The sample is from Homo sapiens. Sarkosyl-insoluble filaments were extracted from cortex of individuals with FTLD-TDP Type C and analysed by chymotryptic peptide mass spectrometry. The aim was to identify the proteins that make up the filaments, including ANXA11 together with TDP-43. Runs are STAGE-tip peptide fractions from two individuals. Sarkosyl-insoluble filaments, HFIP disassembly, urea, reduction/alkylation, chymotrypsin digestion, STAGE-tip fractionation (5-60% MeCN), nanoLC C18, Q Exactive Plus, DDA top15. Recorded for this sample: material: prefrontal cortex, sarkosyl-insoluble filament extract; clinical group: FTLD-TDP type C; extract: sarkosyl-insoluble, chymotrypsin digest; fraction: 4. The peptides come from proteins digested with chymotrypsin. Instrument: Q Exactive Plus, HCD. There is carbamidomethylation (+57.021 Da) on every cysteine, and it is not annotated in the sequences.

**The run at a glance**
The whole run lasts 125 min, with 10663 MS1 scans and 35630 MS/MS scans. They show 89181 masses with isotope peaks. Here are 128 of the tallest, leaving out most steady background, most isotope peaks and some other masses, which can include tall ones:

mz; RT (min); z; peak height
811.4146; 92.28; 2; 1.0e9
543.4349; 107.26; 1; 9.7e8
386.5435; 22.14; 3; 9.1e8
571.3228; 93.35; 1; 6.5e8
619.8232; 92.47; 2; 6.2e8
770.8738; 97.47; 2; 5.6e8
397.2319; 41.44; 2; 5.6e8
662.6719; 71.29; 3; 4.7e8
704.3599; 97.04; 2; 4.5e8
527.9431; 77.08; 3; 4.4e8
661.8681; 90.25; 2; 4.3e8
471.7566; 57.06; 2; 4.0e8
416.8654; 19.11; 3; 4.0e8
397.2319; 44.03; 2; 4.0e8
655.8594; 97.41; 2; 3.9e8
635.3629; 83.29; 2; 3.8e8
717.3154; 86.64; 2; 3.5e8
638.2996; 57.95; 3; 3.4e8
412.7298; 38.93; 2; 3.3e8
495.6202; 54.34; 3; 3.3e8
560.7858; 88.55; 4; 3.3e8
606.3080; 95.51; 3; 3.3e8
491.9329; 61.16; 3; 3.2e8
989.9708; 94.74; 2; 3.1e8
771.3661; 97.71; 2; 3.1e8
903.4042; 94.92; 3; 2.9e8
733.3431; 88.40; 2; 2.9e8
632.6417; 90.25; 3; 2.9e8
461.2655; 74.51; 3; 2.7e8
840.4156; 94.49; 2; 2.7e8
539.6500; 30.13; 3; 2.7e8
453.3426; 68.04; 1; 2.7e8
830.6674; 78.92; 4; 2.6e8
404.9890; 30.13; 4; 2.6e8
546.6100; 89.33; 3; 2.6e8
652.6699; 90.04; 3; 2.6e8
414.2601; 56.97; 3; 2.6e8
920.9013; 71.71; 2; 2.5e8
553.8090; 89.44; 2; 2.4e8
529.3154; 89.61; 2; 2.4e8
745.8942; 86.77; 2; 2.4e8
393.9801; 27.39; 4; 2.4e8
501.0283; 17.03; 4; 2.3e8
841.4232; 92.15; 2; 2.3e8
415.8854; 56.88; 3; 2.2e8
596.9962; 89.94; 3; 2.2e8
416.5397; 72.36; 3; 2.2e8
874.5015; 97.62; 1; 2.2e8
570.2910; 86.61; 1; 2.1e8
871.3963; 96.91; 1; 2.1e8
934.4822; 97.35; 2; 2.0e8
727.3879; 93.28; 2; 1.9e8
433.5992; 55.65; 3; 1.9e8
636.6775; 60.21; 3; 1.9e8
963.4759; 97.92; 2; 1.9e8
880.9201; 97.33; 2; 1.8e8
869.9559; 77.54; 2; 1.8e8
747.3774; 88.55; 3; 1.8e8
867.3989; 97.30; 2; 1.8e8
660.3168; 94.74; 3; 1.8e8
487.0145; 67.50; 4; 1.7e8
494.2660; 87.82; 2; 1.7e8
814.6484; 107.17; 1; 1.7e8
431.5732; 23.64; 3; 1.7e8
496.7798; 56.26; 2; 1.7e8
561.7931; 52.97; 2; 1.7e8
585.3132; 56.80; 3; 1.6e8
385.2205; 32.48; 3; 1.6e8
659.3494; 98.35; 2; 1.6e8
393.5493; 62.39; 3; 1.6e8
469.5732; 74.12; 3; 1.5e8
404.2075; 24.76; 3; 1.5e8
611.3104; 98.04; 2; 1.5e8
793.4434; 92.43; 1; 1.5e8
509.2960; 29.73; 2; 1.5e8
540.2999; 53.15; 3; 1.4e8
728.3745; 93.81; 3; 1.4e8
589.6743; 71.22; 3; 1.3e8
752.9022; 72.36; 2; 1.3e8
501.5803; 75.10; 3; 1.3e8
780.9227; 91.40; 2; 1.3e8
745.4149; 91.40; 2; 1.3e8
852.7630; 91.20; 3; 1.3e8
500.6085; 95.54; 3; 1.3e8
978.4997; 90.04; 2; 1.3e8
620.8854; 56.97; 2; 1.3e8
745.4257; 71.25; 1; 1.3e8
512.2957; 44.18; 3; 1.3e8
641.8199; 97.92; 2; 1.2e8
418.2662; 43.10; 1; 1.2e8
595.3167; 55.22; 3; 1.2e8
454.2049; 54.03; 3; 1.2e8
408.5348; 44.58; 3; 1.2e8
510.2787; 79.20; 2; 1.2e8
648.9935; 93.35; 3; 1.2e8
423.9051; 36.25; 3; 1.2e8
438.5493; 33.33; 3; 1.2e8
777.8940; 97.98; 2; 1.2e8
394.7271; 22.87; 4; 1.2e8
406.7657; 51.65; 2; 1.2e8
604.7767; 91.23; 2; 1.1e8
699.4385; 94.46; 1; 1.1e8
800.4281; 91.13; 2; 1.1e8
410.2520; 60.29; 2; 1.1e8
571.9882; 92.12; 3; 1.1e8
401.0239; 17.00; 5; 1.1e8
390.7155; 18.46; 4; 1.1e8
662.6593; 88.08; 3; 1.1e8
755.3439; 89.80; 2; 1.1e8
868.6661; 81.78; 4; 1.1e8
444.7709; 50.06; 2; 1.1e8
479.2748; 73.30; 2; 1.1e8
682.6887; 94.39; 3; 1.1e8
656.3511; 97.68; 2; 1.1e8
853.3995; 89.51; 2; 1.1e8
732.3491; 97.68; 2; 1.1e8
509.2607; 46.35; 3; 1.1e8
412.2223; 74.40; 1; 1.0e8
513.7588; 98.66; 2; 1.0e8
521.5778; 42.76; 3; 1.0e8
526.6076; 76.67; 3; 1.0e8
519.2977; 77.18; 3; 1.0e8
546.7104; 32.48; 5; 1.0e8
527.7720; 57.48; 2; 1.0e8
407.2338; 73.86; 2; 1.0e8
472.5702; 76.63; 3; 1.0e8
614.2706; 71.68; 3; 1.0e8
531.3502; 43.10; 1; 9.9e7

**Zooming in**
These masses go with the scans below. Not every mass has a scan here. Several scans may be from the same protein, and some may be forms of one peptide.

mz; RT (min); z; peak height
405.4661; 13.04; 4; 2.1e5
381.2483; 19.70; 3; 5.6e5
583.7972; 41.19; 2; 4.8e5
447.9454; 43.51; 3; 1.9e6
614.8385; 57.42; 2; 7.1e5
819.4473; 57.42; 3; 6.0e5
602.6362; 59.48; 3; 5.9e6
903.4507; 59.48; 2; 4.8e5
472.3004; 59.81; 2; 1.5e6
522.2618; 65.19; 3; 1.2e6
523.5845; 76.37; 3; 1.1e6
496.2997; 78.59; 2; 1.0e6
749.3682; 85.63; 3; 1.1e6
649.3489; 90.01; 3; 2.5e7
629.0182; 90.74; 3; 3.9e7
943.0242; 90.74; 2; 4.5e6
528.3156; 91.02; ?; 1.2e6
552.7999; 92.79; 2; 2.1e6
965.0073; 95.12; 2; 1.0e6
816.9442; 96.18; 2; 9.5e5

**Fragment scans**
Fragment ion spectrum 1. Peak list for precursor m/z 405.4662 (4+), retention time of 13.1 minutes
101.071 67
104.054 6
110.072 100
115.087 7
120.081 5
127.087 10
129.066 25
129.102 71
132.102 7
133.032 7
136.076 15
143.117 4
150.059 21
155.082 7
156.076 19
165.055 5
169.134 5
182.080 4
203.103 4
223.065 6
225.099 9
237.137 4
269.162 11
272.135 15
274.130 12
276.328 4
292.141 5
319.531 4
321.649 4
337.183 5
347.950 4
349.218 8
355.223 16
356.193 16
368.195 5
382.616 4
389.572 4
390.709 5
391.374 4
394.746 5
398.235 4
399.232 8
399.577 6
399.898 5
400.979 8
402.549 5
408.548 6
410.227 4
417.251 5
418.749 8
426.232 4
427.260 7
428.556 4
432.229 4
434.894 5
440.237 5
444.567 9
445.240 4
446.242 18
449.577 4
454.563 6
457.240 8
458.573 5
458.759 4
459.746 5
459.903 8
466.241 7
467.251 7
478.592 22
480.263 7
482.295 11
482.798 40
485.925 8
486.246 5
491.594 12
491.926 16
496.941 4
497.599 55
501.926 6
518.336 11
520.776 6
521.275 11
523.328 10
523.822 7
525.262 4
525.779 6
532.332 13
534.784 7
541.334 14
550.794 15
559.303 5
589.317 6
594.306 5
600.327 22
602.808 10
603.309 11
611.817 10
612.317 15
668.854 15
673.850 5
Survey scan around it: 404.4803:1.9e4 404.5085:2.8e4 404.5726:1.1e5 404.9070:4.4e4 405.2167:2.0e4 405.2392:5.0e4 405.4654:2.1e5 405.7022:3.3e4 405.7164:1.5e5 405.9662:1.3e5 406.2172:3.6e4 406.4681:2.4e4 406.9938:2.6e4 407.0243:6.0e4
Annotation: 101.07 (a2); 110.07 (imm(H)); 129.07 (b2); 132.10 (y1); 269.16 (y2); 292.14 (int. GPH); 356.19 (y3); 446.24 (y12^3); 457.24 (y4); 478.59 (y13^3); 497.60 (y14^3); 521.28 (y15^3); 550.79 (y10^2); 600.33 (y11^2); 668.85 (y12^2)
Match: GAGPHVKRGSNTTSHL
Confidence: 95%
Protein: Cytochrome b-c1 complex subunit 2, mitochondrial (UQCRC2, P22695)

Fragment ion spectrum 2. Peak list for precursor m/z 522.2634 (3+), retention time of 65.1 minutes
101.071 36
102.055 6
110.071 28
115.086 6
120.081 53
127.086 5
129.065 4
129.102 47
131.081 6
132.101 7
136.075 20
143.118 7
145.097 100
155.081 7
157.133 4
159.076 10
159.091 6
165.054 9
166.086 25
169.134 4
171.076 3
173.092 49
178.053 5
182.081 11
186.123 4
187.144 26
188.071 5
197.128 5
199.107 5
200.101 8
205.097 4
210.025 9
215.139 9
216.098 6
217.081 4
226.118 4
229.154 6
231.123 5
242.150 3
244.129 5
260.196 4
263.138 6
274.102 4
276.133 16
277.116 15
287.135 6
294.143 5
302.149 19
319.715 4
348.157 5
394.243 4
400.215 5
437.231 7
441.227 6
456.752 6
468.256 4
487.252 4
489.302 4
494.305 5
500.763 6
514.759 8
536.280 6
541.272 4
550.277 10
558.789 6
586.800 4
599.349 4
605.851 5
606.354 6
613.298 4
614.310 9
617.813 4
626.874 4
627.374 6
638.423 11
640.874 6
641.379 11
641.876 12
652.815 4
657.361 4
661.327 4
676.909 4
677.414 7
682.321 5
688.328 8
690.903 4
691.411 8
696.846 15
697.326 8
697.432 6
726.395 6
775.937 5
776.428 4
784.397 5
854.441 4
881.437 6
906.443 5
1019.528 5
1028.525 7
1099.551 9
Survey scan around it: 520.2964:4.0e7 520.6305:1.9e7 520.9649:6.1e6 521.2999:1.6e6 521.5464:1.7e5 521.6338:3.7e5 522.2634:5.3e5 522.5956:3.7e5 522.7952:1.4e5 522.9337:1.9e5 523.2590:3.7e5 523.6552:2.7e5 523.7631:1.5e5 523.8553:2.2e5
Annotation: 101.07 (imm(Q)); 102.06 (imm(E)); 110.07 (imm(H)); 120.08 (imm(F)); 145.10 (a2); 155.08 (b2-18); 166.09 (y1); 173.09 (b2); 226.12 (b3-18); 244.13 (b3); 276.13 (y2-18); 277.12 (y2-17); 294.14 (y2); 348.16 (y3-17); 617.81 (y10^2); 652.82 (y11-17^2); 661.33 (y11^2); 688.33 (y12-17^2); 696.85 (y12^2); 906.44 (y7); 1019.53 (y8)
Match: TAASSQLKEHFAQF
Confidence: 99%
Protein: SRA stem-loop-interacting RNA-binding protein, mitochondrial (SLIRP, Q9GZT3)

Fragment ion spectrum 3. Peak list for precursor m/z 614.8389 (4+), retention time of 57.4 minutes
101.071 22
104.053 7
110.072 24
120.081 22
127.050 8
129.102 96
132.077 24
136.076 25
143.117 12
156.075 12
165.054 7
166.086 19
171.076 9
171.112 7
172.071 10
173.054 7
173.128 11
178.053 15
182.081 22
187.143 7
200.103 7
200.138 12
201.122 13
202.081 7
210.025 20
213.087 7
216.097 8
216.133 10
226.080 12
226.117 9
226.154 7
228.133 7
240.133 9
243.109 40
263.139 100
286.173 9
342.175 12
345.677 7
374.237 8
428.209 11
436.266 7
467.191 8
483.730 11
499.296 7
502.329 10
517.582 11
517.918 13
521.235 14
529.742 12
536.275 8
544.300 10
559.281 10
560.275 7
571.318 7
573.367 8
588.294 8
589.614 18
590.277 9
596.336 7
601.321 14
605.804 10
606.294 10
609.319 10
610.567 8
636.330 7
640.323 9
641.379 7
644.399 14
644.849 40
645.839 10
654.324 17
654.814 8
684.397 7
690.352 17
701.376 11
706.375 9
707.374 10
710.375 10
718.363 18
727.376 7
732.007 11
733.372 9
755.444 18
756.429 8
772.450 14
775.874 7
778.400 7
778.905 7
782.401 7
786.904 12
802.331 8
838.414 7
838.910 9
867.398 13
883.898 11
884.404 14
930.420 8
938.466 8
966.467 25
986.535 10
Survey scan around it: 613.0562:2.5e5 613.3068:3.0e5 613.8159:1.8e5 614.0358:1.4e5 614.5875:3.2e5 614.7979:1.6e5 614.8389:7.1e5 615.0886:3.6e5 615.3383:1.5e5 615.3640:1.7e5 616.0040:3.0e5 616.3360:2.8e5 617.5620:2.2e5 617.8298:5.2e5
Annotation: 101.07 (imm(Q)); 226.08 (b2-17); 243.11 (b2); 342.18 (b3); 374.24 (y3); 436.27 (y8^2); 502.33 (y4); 544.30 (y10^2); 571.32 (b5); 573.37 (y5); 601.32 (y11^2); 636.33 (y12-17^2); 644.40 (y6); 644.85 (y12^2); 684.40 (b6); 701.38 (y13^2); 755.44 (b7); 772.45 (y7); 778.40 (y15-17^2); 778.91 (y15-17^2 iso1); 786.90 (y15^2); 986.54 (y9)
Match: NQVKTIAQGNLSNTDVQAAKNKL via the M+1 peak
Confidence: 98%
Protein: Cytochrome b-c1 complex subunit 2, mitochondrial (UQCRC2, P22695)

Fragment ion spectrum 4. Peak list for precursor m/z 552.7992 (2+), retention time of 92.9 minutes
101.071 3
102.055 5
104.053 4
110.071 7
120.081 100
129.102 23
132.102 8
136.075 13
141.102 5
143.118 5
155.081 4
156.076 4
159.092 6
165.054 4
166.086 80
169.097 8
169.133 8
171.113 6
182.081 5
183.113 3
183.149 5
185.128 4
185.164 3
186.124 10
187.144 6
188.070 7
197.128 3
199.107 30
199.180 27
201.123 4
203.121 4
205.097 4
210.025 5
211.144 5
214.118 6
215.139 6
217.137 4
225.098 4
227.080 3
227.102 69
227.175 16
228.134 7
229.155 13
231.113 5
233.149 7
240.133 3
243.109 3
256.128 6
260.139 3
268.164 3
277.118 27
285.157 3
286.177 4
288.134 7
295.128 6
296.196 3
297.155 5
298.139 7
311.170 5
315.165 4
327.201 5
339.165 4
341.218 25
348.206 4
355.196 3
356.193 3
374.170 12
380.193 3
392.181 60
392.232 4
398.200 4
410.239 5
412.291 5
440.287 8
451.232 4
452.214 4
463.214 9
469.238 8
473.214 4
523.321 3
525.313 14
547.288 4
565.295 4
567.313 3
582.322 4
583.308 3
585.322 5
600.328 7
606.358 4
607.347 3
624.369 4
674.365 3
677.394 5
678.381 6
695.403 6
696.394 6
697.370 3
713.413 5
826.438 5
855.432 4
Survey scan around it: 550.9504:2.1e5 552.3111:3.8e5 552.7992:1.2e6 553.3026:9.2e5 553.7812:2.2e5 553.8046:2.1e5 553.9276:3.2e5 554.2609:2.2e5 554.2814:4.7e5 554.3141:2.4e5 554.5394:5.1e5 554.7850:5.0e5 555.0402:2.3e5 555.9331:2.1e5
Annotation: 102.06 (imm(E)); 120.08 (imm(F)); 141.10 (int. AP-28); 166.09 (y1); 169.10 (int. AP); 183.11 (int. VT-18); 186.12 (int. NV-28); 199.11 (int. PE-28); 199.18 (a2); 201.12 (int. VT); 214.12 (int. NV); 227.10 (int. PE); 227.18 (b2); 228.13 (int. LN); 277.12 (y2-18); 295.13 (y2); 297.16 (int. NVT-18); 298.14 (int. APE); 315.17 (int. NVT); 327.20 (int. LNV); 341.22 (b3); 374.17 (y3-18); 392.18 (y3); 412.29 (a4); 440.29 (b4); 463.21 (y4); 523.32 (b5-18); 624.37 (b6-18); 695.40 (b7-18); 696.39 (b7-17); 713.41 (b7)
Match: LLNVTTAPEF
Confidence: 99%
Protein: Cytochrome b-c1 complex subunit 2, mitochondrial (UQCRC2, P22695)

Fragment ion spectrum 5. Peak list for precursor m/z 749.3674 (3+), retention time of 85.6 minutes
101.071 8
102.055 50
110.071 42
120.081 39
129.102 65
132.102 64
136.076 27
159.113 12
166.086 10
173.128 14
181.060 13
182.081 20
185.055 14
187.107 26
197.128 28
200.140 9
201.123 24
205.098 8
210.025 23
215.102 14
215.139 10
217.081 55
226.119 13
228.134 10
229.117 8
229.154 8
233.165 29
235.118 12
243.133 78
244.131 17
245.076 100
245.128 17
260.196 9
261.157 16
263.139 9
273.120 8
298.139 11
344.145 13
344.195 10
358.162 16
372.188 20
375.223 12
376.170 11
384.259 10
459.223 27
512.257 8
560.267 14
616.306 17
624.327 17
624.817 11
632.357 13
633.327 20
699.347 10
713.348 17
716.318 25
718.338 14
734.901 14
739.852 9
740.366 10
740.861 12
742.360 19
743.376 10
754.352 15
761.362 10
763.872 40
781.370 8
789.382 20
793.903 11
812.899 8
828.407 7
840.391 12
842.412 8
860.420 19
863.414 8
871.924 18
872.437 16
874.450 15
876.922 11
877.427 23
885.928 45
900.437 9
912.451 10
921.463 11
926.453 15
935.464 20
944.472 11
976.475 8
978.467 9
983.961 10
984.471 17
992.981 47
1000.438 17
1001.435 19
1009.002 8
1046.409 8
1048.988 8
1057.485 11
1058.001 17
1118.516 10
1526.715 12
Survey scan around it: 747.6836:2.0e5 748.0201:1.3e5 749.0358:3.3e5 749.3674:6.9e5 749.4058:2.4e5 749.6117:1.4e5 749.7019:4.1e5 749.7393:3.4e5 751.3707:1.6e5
Annotation: 101.07 (imm(Q)); 102.06 (imm(E)); 110.07 (imm(H)); 120.08 (imm(F)); 132.10 (y1); 159.11 (a2); 187.11 (b2); 226.12 (b3-18); 243.13 (y2-18); 244.13 (b3); 273.12 (int. SGQ); 344.15 (int. VDE); 344.20 (int. PFV); 358.16 (y3-18); 372.19 (b4); 376.17 (y3); 459.22 (int. PFVD); 616.31 (b13^2); 713.35 (b15^2); 763.87 (b16^2); 789.38 (b8); 842.41 (b9-18); 860.42 (b9); 876.92 (b18-18^2); 877.43 (b18-17^2); 885.93 (b18^2); 926.45 (b19-18^2); 935.46 (b19^2); 983.96 (b20-18^2); 984.47 (b20-17^2); 992.98 (b20^2); 1048.99 (b21-17^2); 1057.49 (b21^2); 1118.52 (b12); 1526.72 (b16)
Match: VSGQKSMAASGNLGHTPFVDEL via the M+1 peak
Confidence: 98%
Protein: Cytochrome b-c1 complex subunit 2, mitochondrial (UQCRC2, P22695)

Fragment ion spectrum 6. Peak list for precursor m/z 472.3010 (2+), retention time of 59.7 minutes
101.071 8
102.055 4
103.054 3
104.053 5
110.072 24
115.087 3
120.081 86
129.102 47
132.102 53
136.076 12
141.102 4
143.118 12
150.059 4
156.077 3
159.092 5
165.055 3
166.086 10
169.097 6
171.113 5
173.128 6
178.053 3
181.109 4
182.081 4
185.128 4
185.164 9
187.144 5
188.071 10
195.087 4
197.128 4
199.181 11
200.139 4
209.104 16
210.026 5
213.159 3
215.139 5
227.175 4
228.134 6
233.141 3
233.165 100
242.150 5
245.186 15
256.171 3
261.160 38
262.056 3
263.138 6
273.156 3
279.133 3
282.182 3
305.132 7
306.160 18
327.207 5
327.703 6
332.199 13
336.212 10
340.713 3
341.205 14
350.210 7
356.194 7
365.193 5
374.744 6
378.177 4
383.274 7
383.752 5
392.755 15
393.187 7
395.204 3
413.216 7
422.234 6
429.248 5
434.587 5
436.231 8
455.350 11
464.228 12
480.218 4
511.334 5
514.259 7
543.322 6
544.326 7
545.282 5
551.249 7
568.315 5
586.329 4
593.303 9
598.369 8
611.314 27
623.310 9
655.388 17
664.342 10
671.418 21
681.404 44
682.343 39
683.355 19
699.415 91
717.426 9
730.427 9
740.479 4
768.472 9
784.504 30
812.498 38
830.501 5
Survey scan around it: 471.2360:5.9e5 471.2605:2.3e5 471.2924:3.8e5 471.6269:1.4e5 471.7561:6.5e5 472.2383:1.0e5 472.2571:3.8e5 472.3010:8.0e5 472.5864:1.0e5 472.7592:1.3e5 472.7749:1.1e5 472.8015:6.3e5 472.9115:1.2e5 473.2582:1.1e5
Annotation: 101.07 (imm(Q)); 132.10 (y1); 199.18 (a2); 227.18 (b2); 245.19 (y2); 256.17 (b4^2); 341.21 (b6-18^2); 350.21 (b6^2); 383.27 (b3); 511.33 (b4); 598.37 (b5); 671.42 (a6); 681.40 (b6-18); 699.42 (b6); 717.43 (y6); 784.50 (a7); 812.50 (b7); 830.50 (y7)
Match: LLRQSTIL
Confidence: 98%
Protein: Pleckstrin homology domain-containing family B member 2 (PLEKHB2, Q96CS7)

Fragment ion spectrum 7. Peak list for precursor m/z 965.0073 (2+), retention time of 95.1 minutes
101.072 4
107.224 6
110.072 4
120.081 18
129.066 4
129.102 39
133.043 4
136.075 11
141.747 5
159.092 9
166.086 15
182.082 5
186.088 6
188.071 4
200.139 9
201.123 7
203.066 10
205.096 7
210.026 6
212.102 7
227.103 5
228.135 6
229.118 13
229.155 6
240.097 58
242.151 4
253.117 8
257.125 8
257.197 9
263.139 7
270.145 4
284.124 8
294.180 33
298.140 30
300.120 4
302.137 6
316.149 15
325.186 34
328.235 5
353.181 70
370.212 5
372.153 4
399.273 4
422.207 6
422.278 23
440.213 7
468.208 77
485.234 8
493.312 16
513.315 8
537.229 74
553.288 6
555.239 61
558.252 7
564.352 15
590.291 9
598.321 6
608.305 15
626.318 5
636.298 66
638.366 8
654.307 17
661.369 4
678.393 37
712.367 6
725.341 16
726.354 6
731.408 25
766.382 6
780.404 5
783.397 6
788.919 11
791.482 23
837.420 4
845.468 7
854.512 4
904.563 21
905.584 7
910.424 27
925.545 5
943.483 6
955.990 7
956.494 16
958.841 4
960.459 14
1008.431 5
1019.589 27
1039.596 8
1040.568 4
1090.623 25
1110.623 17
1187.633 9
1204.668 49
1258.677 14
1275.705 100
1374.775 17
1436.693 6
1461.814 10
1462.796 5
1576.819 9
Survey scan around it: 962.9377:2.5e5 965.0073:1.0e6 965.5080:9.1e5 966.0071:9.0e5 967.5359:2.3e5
Annotation: 101.07 (imm(Q)); 120.08 (imm(F)); 166.09 (y1); 186.09 (int. AN); 200.14 (int. AK); 201.12 (int. ID-28); 203.07 (int. DS); 212.10 (a2); 228.14 (int. IN); 229.12 (int. ID); 240.10 (b2); 242.15 (int. QI); 257.13 (int. ANA); 257.20 (int. KK); 284.12 (int. DSV-18); 294.18 (y2); 298.14 (int. IDS-18); 302.14 (int. DSV); 316.15 (int. IDS); 325.19 (a3); 328.24 (int. AKK); 353.18 (b3); 372.15 (int. ANAD); 399.27 (int. AAKK); 422.28 (y3); 440.21 (a4); 468.21 (b4); 493.31 (y4); 537.23 (b5-18); 555.24 (b5); 564.35 (y5); 626.32 (a6); 636.30 (b6-18); 654.31 (b6); 661.37 (y6-17); 678.39 (y6); 725.34 (b7); 731.41 (y14^2); 780.40 (y15-17^2); 788.92 (y15^2); 791.48 (y7); 845.47 (y16^2); 904.56 (y8); 910.42 (b9); 955.99 (p-18^2); 956.49 (p-17^2); 1008.43 (b10-17); 1019.59 (y9); 1090.62 (y10); 1187.63 (y11-17); 1204.67 (y11); 1258.68 (y12-17); 1275.71 (y12); 1374.78 (y13); 1436.69 (b14); 1461.81 (y14); 1576.82 (y15)
Match: [Gln->pyro-Glu]-QQIDSVANADIINAAKKF
Confidence: 99%
Protein: Cytochrome b-c1 complex subunit 2, mitochondrial (UQCRC2, P22695)

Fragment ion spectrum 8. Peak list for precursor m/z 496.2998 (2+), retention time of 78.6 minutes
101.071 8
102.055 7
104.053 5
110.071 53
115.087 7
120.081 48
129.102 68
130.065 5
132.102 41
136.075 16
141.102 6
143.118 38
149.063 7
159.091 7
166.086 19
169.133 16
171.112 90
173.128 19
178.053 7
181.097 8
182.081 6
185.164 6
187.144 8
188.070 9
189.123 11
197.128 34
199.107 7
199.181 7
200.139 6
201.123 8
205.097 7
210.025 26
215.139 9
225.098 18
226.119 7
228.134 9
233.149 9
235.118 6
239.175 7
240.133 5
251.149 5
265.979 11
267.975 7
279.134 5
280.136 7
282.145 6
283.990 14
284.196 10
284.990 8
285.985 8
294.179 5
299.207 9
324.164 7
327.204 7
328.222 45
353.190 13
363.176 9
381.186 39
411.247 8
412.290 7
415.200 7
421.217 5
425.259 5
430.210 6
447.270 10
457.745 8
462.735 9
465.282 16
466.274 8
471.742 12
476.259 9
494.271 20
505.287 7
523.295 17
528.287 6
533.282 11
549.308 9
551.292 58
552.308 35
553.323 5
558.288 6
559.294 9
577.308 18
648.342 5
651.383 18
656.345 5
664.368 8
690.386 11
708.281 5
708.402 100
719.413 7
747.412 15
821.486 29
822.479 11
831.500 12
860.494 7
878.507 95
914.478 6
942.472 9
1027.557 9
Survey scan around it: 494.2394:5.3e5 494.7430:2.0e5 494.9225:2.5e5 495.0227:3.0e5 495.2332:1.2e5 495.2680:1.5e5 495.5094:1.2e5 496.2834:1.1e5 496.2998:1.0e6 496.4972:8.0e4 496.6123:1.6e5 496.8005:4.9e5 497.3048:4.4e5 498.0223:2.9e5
Annotation: 110.07 (imm(H)); 132.10 (y1); 143.12 (a2); 171.11 (b2); 228.13 (int. GLG); 284.20 (b3); 324.16 (int. VSH); 327.20 (int. GLGV); 328.22 (y3); 381.19 (int. GVSH); 411.25 (y8^2); 421.22 (int. VSHP); 447.27 (y4-18); 465.28 (y4); 552.31 (y5); 651.38 (y6); 690.39 (y7-18); 708.40 (y7); 821.49 (y8); 860.49 (b9); 878.51 (y9)
Match: IGLGVSHPVL
Confidence: 99%
Protein: Cytochrome b-c1 complex subunit 2, mitochondrial (UQCRC2, P22695)

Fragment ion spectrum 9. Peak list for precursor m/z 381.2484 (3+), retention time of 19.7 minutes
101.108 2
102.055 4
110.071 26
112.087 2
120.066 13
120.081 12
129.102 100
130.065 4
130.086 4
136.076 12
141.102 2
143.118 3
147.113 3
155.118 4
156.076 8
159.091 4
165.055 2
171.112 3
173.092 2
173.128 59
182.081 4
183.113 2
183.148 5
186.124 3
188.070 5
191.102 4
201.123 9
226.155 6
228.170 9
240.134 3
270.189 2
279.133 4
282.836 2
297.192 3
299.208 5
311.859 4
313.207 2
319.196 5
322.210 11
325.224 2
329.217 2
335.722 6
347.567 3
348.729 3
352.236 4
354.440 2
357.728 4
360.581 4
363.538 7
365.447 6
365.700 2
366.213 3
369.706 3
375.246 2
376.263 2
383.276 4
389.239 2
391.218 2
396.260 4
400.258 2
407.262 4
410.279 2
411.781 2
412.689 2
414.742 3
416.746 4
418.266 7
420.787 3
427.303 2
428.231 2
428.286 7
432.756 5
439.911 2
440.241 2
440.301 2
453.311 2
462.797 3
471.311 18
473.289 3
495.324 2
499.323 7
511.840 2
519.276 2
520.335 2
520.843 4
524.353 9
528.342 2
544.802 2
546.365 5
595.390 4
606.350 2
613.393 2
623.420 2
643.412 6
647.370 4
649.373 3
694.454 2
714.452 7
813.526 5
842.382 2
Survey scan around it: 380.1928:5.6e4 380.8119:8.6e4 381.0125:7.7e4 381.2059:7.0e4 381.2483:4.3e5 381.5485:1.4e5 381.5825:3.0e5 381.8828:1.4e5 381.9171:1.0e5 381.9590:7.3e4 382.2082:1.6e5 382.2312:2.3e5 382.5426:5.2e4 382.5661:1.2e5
Annotation: 101.11 (imm(K)); 102.06 (y1-18); 120.07 (y1); 173.09 (y2-18); 173.13 (a2); 183.11 (b2-18); 191.10 (y2); 201.12 (b2); 297.19 (int. APK); 299.21 (int. KVA); 313.21 (y6-18^2); 319.20 (y3); 322.21 (y6^2); 325.22 (int. PKV); 329.22 (b3); 352.24 (y10^3); 357.73 (y7^2); 375.25 (p-18^3); 396.26 (int. KVAP); 400.26 (y4-18); 407.26 (y8^2); 410.28 (b4-18); 418.27 (y4); 427.30 (int. KVKA); 428.29 (b4); 462.80 (y9-17^2); 471.31 (y9^2); 499.32 (b5); 511.84 (b10^2); 524.35 (int. PKVKA); 546.37 (y5); 643.41 (y6); 714.45 (y7); 813.53 (y8)
Match: SLKVAPKVKAT
Confidence: 99%
Protein: Cytochrome b-c1 complex subunit 2, mitochondrial (UQCRC2, P22695)

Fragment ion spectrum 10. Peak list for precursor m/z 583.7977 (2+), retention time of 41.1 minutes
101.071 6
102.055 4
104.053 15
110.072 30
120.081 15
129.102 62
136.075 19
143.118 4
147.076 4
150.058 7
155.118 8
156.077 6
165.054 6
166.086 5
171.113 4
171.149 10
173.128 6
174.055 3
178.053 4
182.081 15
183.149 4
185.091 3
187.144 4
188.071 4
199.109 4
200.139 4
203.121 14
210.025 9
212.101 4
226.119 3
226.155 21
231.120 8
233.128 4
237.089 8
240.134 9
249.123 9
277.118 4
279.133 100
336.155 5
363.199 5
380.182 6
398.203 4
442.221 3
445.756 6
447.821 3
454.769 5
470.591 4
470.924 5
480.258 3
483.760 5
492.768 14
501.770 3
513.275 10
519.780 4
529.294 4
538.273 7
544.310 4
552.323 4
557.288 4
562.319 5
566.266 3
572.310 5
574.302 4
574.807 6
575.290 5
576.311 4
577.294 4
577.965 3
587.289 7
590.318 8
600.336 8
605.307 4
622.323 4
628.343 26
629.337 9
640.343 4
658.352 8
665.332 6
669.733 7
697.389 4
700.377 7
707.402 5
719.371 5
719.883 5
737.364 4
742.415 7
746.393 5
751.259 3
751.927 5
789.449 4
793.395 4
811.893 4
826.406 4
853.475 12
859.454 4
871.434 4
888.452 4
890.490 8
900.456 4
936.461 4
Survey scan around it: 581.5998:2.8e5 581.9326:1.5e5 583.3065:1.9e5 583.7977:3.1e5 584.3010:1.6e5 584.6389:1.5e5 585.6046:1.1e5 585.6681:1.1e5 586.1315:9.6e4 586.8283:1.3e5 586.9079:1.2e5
Annotation: 104.05 (imm(M)); 136.08 (imm(Y)); 182.08 (y1); 203.12 (a2); 231.12 (b2); 279.13 (y2); 380.18 (y3); 575.29 (p-17^2); 587.29 (b5); 700.38 (b6); 871.43 (b8-17); 888.45 (b8); 936.46 (y8)
Match: VMNKNISTPY
Confidence: 80%
Other possibilities: other (prob. 20%)
Protein: Large ribosomal subunit protein mL39 (MRPL39, Q9NYK5), if the peptide is right

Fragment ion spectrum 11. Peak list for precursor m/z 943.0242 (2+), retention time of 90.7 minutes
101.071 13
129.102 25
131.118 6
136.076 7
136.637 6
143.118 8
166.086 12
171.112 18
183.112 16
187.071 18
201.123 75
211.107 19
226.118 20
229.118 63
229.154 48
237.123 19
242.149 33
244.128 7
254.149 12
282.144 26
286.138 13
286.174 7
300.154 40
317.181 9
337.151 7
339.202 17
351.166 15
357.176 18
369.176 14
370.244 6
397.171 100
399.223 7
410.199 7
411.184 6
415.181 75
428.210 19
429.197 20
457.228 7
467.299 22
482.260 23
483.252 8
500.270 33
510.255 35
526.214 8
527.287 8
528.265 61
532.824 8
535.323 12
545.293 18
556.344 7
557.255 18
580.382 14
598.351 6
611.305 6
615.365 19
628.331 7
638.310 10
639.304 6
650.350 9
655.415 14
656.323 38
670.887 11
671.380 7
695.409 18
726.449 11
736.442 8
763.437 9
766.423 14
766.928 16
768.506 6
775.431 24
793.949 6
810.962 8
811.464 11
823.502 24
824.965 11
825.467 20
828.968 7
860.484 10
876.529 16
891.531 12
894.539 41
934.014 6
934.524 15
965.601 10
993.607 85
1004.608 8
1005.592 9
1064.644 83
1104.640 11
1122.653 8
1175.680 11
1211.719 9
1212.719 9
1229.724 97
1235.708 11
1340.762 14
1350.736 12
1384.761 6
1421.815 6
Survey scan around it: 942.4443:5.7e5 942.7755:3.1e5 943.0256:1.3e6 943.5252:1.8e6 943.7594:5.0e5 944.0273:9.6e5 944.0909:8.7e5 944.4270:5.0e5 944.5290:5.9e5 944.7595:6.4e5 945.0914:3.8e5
Annotation: 101.07 (imm(Q)); 143.12 (int. VA-28); 166.09 (y1); 171.11 (int. VA); 187.07 (int. AD); 201.12 (a2); 211.11 (b2-18); 226.12 (int. QP); 229.12 (b2); 237.12 (y2); 242.15 (int. LQ); 244.13 (int. DK); 282.14 (b3-18); 286.14 (int. VAD); 300.15 (b3); 339.20 (int. LQP); 357.18 (int. DLQ); 370.24 (int. QLK); 397.17 (b4-18); 399.22 (int. VADL); 415.18 (b4); 467.30 (int. PQLK); 500.27 (a5); 510.26 (b5-18); 528.27 (b5); 535.32 (y5); 580.38 (int. PQLKI); 615.37 (y11^2); 628.33 (a6); 638.31 (b6-18); 639.30 (b6-17); 650.35 (y6); 656.32 (b6); 670.89 (y12-17^2); 695.41 (int. PQLKID); 763.44 (y7); 766.42 (b14-18^2); 766.93 (b14-18^2 iso1); 775.43 (b14^2); 824.97 (b15^2); 825.47 (b15^2 iso1); 828.97 (y15^2); 860.48 (b16^2); 891.53 (y8); 934.01 (p-18^2); 1004.61 (y9); 1211.72 (y11-18); 1212.72 (y11-18 iso1); 1229.72 (y11); 1235.71 (b11); 1340.76 (y12-17); 1350.74 (b12)
Match: EVADLQPQLKIDKAVAF
Confidence: 99%
Protein: Cytochrome b-c1 complex subunit 2, mitochondrial (UQCRC2, P22695)

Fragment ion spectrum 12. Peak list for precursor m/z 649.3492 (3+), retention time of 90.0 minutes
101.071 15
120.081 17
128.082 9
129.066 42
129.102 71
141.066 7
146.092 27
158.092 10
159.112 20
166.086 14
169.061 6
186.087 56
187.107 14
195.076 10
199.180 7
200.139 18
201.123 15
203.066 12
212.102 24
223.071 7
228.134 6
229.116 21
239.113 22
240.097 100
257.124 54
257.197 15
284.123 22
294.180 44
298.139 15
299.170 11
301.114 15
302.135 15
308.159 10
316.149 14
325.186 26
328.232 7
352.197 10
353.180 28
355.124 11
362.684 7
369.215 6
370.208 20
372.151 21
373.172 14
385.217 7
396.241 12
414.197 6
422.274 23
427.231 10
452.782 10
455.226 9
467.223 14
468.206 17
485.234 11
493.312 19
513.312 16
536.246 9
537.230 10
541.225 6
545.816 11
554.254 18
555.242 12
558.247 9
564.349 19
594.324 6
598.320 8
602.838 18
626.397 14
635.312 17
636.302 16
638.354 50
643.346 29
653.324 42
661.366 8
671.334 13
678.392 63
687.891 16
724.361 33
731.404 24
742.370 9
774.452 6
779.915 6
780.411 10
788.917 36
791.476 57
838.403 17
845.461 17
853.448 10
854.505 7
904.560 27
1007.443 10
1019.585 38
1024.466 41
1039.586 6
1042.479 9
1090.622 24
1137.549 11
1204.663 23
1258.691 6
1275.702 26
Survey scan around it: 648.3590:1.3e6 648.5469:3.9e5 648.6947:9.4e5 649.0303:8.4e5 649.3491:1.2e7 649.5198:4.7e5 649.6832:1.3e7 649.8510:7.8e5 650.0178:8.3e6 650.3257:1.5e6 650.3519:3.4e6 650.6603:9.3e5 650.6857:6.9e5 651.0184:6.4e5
Compared with scan 7, this peptide measures about 17.03 Da heavier. Recurring here: that scan's y8, y9, y10, y11, y12, y14^2, y15^2 and y16^2. Shifted by that mass: scan 7's b2 to 257.12, b3 to 370.21, b4 to 485.23, b6 to 671.33, b7 to 742.37.
Annotation: 101.07 (a1); 120.08 (imm(F)); 158.09 (int. AN-28); 159.11 (int. SV-28); 166.09 (y1); 186.09 (int. AN); 187.11 (int. SV); 200.14 (int. AK); 201.12 (int. ID-28); 203.07 (int. DS); 228.13 (int. IN); 229.12 (int. ID); 239.11 (b2-18); 240.10 (b2-17); 257.12 (b2); 257.20 (int. KK); 284.12 (int. DSV-18); 294.18 (y2); 298.14 (int. IDS-18); 299.17 (int. INA); 301.11 (int. NAD); 302.14 (int. DSV); 316.15 (int. IDS); 328.23 (int. AKK); 352.20 (b3-18); 353.18 (b3-17); 370.21 (b3); 372.15 (int. ANAD); 373.17 (int. DSVA); 385.22 (int. NAAK); 396.24 (y7^2); 414.20 (int. NADI); 422.27 (y3); 452.78 (y8^2); 467.22 (b4-18); 468.21 (b4-17); 485.23 (b4); 493.31 (y4); 545.82 (y10^2); 554.25 (b5-18); 555.24 (b5-17); 564.35 (y5); 594.32 (y11-17^2); 602.84 (y11^2); 638.35 (y12^2); 643.35 (p-18^3); 653.32 (b6-18); 661.37 (y6-17); 671.33 (b6); 678.39 (y6); 687.89 (y13^2); 724.36 (b7-18); 731.40 (y14^2); 742.37 (b7); 774.45 (y7-17); 779.92 (y15-18^2); 780.41 (y15-17^2); 788.92 (y15^2); 791.48 (y7); 838.40 (b8-18); 845.46 (y16^2); 904.56 (y8); 1019.59 (y9); 1024.47 (b10-18); 1042.48 (b10); 1090.62 (y10); 1137.55 (b11-18); 1204.66 (y11); 1275.70 (y12)
Match: QQIDSVANADIINAAKKF
Confidence: 99%
Protein: Cytochrome b-c1 complex subunit 2, mitochondrial (UQCRC2, P22695)

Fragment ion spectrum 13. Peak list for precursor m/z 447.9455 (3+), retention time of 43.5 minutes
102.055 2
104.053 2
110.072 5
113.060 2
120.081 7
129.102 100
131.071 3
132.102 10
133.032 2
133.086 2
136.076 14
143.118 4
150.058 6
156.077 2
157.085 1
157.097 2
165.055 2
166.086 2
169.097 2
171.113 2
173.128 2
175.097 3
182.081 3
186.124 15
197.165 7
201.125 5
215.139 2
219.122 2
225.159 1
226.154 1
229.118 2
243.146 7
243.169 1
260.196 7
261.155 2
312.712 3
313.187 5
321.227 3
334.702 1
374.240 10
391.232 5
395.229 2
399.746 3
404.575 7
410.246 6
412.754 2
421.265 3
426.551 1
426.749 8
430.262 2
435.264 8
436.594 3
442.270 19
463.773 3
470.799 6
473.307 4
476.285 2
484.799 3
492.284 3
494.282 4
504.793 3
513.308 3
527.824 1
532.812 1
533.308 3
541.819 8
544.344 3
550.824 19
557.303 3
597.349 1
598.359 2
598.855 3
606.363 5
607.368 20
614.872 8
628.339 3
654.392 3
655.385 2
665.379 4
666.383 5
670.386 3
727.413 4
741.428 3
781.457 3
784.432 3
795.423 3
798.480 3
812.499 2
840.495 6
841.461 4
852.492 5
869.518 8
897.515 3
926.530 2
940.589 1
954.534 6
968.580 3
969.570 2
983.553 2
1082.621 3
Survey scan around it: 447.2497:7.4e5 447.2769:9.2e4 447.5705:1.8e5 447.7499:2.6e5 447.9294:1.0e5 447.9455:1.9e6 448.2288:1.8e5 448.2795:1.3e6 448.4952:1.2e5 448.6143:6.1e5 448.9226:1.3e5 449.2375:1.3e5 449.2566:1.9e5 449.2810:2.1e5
Annotation: 102.06 (imm(E)); 132.10 (y1); 225.16 (b2-17); 243.15 (int. GGK); 243.17 (y2-17); 260.20 (y2); 374.24 (y4); 391.23 (b7-17^2); 399.75 (b7^2); 426.75 (b8-17^2); 435.26 (b8^2); 442.27 (p-17^3); 473.31 (y5); 476.29 (b9-17^2); 484.80 (b9^2); 504.79 (b10-17^2); 513.31 (b10^2); 532.81 (b11-18^2); 533.31 (b11-17^2); 541.82 (b11^2); 544.34 (y6); 550.82 (y11^2); 597.35 (b12-17^2); 598.36 (y12-18^2); 598.86 (y12-17^2); 607.37 (y12^2); 655.39 (y7-18); 781.46 (b7-17); 798.48 (b7); 852.49 (b8-17); 869.52 (b8); 940.59 (a9); 968.58 (b9); 1082.62 (b11)
Match: KITRGIEAVGGKL
Confidence: 99%
Protein: Cytochrome b-c1 complex subunit 2, mitochondrial (UQCRC2, P22695)

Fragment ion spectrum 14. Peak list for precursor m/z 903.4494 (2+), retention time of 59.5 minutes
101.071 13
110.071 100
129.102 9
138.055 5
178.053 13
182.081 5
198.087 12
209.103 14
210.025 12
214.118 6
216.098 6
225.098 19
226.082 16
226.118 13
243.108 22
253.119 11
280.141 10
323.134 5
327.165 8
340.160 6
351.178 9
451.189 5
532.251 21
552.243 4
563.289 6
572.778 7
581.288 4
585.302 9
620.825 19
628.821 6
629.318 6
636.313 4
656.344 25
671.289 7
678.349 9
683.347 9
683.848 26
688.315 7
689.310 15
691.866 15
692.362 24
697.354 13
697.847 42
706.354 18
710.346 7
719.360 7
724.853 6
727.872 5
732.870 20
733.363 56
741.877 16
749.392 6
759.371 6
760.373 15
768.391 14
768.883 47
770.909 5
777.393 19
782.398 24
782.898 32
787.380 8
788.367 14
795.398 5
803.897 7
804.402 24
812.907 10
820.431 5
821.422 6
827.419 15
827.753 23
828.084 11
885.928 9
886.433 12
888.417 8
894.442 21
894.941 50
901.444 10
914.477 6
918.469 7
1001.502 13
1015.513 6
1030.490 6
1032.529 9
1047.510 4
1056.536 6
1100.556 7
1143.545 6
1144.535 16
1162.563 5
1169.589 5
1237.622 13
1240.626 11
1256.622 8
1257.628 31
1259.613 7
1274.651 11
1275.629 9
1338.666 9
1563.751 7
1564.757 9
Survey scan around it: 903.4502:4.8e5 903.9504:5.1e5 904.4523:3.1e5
Annotation: 101.07 (a1); 110.07 (imm(H)); 182.08 (y1); 209.10 (int. HA); 214.12 (int. AAA); 225.10 (b2-18); 226.08 (b2-17); 226.12 (int. PQ); 243.11 (b2); 253.12 (y2); 280.14 (int. HAA); 323.13 (b3-17); 327.17 (int. PQT); 340.16 (b3); 351.18 (int. HAAA); 451.19 (b4-17); 532.25 (y5); 552.24 (b5-17); 563.29 (int. PQTHV); 572.78 (b10-17^2); 581.29 (b10^2); 628.82 (b11-18^2); 629.32 (b11-17^2); 688.32 (b6-18); 689.31 (b6-17); 697.35 (b12-18^2); 697.85 (b12-17^2); 706.35 (b12^2); 724.85 (y13-18^2); 732.87 (b13-18^2); 733.36 (b13-17^2); 741.88 (b13^2); 759.37 (y7); 768.39 (b14-18^2); 768.88 (b14-17^2); 777.39 (b14^2); 782.40 (y14^2); 782.90 (y14^2 iso1); 787.38 (b7-18); 788.37 (b7-17); 803.90 (b15-18^2); 804.40 (b15-17^2); 812.91 (b15^2); 888.42 (y8); 894.44 (p-18^2); 894.94 (p-17^2); 901.44 (b8-17); 918.47 (b8); 1001.50 (y9); 1030.49 (b9-17); 1047.51 (b9); 1100.56 (y10); 1143.55 (b10-18); 1144.54 (b10-17); 1237.62 (y11); 1256.62 (b11-18); 1257.63 (b11-17); 1274.65 (b11); 1338.67 (y12)
Match: QNPQTHVIENLHAAAY
Confidence: 99%
Protein: Cytochrome b-c1 complex subunit 2, mitochondrial (UQCRC2, P22695)

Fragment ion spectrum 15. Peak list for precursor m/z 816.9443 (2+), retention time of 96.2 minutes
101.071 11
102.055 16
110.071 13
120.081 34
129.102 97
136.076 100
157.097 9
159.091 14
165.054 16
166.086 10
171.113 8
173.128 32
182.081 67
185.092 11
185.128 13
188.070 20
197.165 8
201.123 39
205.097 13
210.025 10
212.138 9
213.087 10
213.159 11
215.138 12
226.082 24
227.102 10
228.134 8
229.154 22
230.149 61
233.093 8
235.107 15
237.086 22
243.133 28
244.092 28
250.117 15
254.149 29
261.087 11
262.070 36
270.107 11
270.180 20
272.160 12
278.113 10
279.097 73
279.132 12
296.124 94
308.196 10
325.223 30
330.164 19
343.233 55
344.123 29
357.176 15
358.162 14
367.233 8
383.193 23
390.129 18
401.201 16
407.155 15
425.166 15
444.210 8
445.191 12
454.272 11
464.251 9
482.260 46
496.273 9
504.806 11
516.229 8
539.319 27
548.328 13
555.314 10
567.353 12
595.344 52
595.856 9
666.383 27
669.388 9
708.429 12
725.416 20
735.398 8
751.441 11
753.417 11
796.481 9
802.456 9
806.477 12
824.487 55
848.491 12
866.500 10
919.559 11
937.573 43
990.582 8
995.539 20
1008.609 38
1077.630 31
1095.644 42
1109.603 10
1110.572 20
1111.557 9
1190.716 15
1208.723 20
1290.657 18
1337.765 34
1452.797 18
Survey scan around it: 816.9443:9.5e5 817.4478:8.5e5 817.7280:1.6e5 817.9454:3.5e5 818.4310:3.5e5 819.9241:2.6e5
Annotation: 102.06 (imm(E)); 136.08 (imm(Y)); 171.11 (int. GL); 173.13 (int. SL-28); 182.08 (y1); 185.09 (int. PN[Deamidated]-28); 185.13 (int. IA); 201.12 (int. SL); 212.14 (b2-18); 213.09 (int. PN[Deamidated]); 213.16 (int. LV); 215.14 (int. LE-28); 226.08 (int. EN-18); 230.15 (b2); 243.13 (int. LE); 244.09 (int. EN); 254.15 (int. IAS-18); 270.11 (int. PN[Deamidated]G); 270.18 (int. GLV); 272.16 (int. IAS); 278.11 (y2-18); 279.10 (y2-17); 296.12 (y2); 325.22 (b3-18); 330.16 (int. SLE); 343.23 (b3); 357.18 (int. LEN); 383.19 (int. LPN[Deamidated]G); 401.20 (int. ASLE); 407.16 (y3-18); 425.17 (y3); 444.21 (int. SLEN); 482.26 (int. PN[Deamidated]GLV); 504.81 (b10^2); 539.32 (b11-18^2); 548.33 (b11^2); 555.31 (b5); 595.34 (int. PN[Deamidated]GLVI); 595.86 (b12-18^2); 669.39 (b13^2); 725.42 (b7); 806.48 (b8-18); 824.49 (b8); 919.56 (b9-18); 937.57 (b9); 1008.61 (b10); 1077.63 (b11-18); 1095.64 (b11); 1190.72 (b12-18); 1208.72 (b12); 1290.66 (y12); 1337.77 (b13)
Match: TKLPN[Deamidated]GLVIASLENY
Confidence: 95%
Protein: Cytochrome b-c1 complex subunit 2, mitochondrial (UQCRC2, P22695)

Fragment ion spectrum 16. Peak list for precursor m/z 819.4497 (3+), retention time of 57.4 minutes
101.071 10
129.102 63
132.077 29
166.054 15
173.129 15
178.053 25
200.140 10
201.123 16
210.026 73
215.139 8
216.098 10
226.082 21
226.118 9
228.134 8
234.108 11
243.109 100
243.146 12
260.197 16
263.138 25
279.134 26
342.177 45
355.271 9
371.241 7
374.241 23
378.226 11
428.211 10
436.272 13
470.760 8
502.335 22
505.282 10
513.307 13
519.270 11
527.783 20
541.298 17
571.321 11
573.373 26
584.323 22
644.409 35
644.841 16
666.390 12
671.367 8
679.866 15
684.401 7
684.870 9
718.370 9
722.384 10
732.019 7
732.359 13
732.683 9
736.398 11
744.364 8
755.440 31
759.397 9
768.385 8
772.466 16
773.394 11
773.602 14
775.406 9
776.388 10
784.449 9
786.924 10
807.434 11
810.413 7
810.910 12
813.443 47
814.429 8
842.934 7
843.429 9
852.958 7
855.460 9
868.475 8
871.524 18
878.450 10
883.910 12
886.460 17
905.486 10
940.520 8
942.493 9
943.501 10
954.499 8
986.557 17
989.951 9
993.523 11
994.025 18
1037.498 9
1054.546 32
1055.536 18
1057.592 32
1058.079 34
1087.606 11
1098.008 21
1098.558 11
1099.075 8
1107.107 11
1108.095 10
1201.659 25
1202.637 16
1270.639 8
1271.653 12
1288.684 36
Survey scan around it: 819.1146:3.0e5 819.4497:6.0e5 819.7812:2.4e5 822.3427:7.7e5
Annotation: 101.07 (imm(Q)); 173.13 (int. LS-28); 200.14 (int. AK); 201.12 (int. LS); 215.14 (int. TI); 216.10 (int. NT); 226.08 (b2-17); 228.13 (int. QV); 243.11 (b2); 243.15 (int. KN); 260.20 (y2); 342.18 (b3); 371.24 (int. KNK); 374.24 (y3); 378.23 (b7^2); 436.27 (y8^2); 470.76 (b9^2); 502.34 (y4); 519.27 (b10-17^2); 527.78 (b10^2); 571.32 (b5); 573.37 (y5); 584.32 (b11^2); 644.41 (y6); 644.84 (y12^2); 666.39 (b6-18); 684.40 (b6); 684.87 (b13^2); 755.44 (b7); 772.47 (y7); 786.92 (y15^2); 813.44 (p-17^3); 871.52 (y8); 886.46 (y17^2); 940.52 (b9); 986.56 (y9); 993.52 (y19^2); 994.03 (y19^2 iso1); 1054.55 (b10); 1057.59 (y20^2); 1087.61 (y10); 1098.56 (b21^2); 1107.11 (y21^2); 1201.66 (y11); 1271.65 (y12-17); 1288.68 (y12)
Match: NQVKTIAQGNLSNTDVQAAKNKL via the M+1 peak
Confidence: 99%
Protein: Cytochrome b-c1 complex subunit 2, mitochondrial (UQCRC2, P22695)

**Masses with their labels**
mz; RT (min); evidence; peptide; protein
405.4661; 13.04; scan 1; GAGPHVKRGSNTTSHL; UQCRC2
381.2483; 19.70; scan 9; SLKVAPKVKAT; UQCRC2
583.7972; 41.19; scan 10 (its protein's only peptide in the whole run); VMNKNISTPY (uncertain); MRPL39, if the peptide is right (rests on one peptide)
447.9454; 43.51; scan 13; KITRGIEAVGGKL; UQCRC2
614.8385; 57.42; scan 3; NQVKTIAQGNLSNTDVQAAKNKL via the M+1 peak; UQCRC2
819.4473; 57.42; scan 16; NQVKTIAQGNLSNTDVQAAKNKL via the M+1 peak; UQCRC2
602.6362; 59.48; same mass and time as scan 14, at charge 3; QNPQTHVIENLHAAAY; UQCRC2
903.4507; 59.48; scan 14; QNPQTHVIENLHAAAY; UQCRC2
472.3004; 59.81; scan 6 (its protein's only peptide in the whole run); LLRQSTIL; PLEKHB2 (rests on one peptide)
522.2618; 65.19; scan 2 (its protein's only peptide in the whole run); TAASSQLKEHFAQF; SLIRP (rests on one peptide)
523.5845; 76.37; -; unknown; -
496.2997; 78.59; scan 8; IGLGVSHPVL; UQCRC2
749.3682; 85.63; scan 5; VSGQKSMAASGNLGHTPFVDEL via the M+1 peak; UQCRC2
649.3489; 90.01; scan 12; QQIDSVANADIINAAKKF; UQCRC2
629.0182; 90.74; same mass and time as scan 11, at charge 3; EVADLQPQLKIDKAVAF; UQCRC2
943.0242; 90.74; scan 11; EVADLQPQLKIDKAVAF; UQCRC2
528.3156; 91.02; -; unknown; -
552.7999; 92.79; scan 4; LLNVTTAPEF; UQCRC2
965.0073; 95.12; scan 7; [Gln->pyro-Glu]-QQIDSVANADIINAAKKF; UQCRC2
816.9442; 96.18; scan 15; TKLPN[Deamidated]GLVIASLENY; UQCRC2

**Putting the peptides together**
- Scans 1, 3, 4, 5, 7, 8, 9, 11, 12, 13, 14, 15 and 16: 11 peptides of Cytochrome b-c1 complex subunit 2, mitochondrial (UQCRC2, P22695). These scans cover residues 15-25, 41-55, 98-110, 137-146, 150-182, 221-230, 294-309, 356-378 and 414-453 of its 453 residues.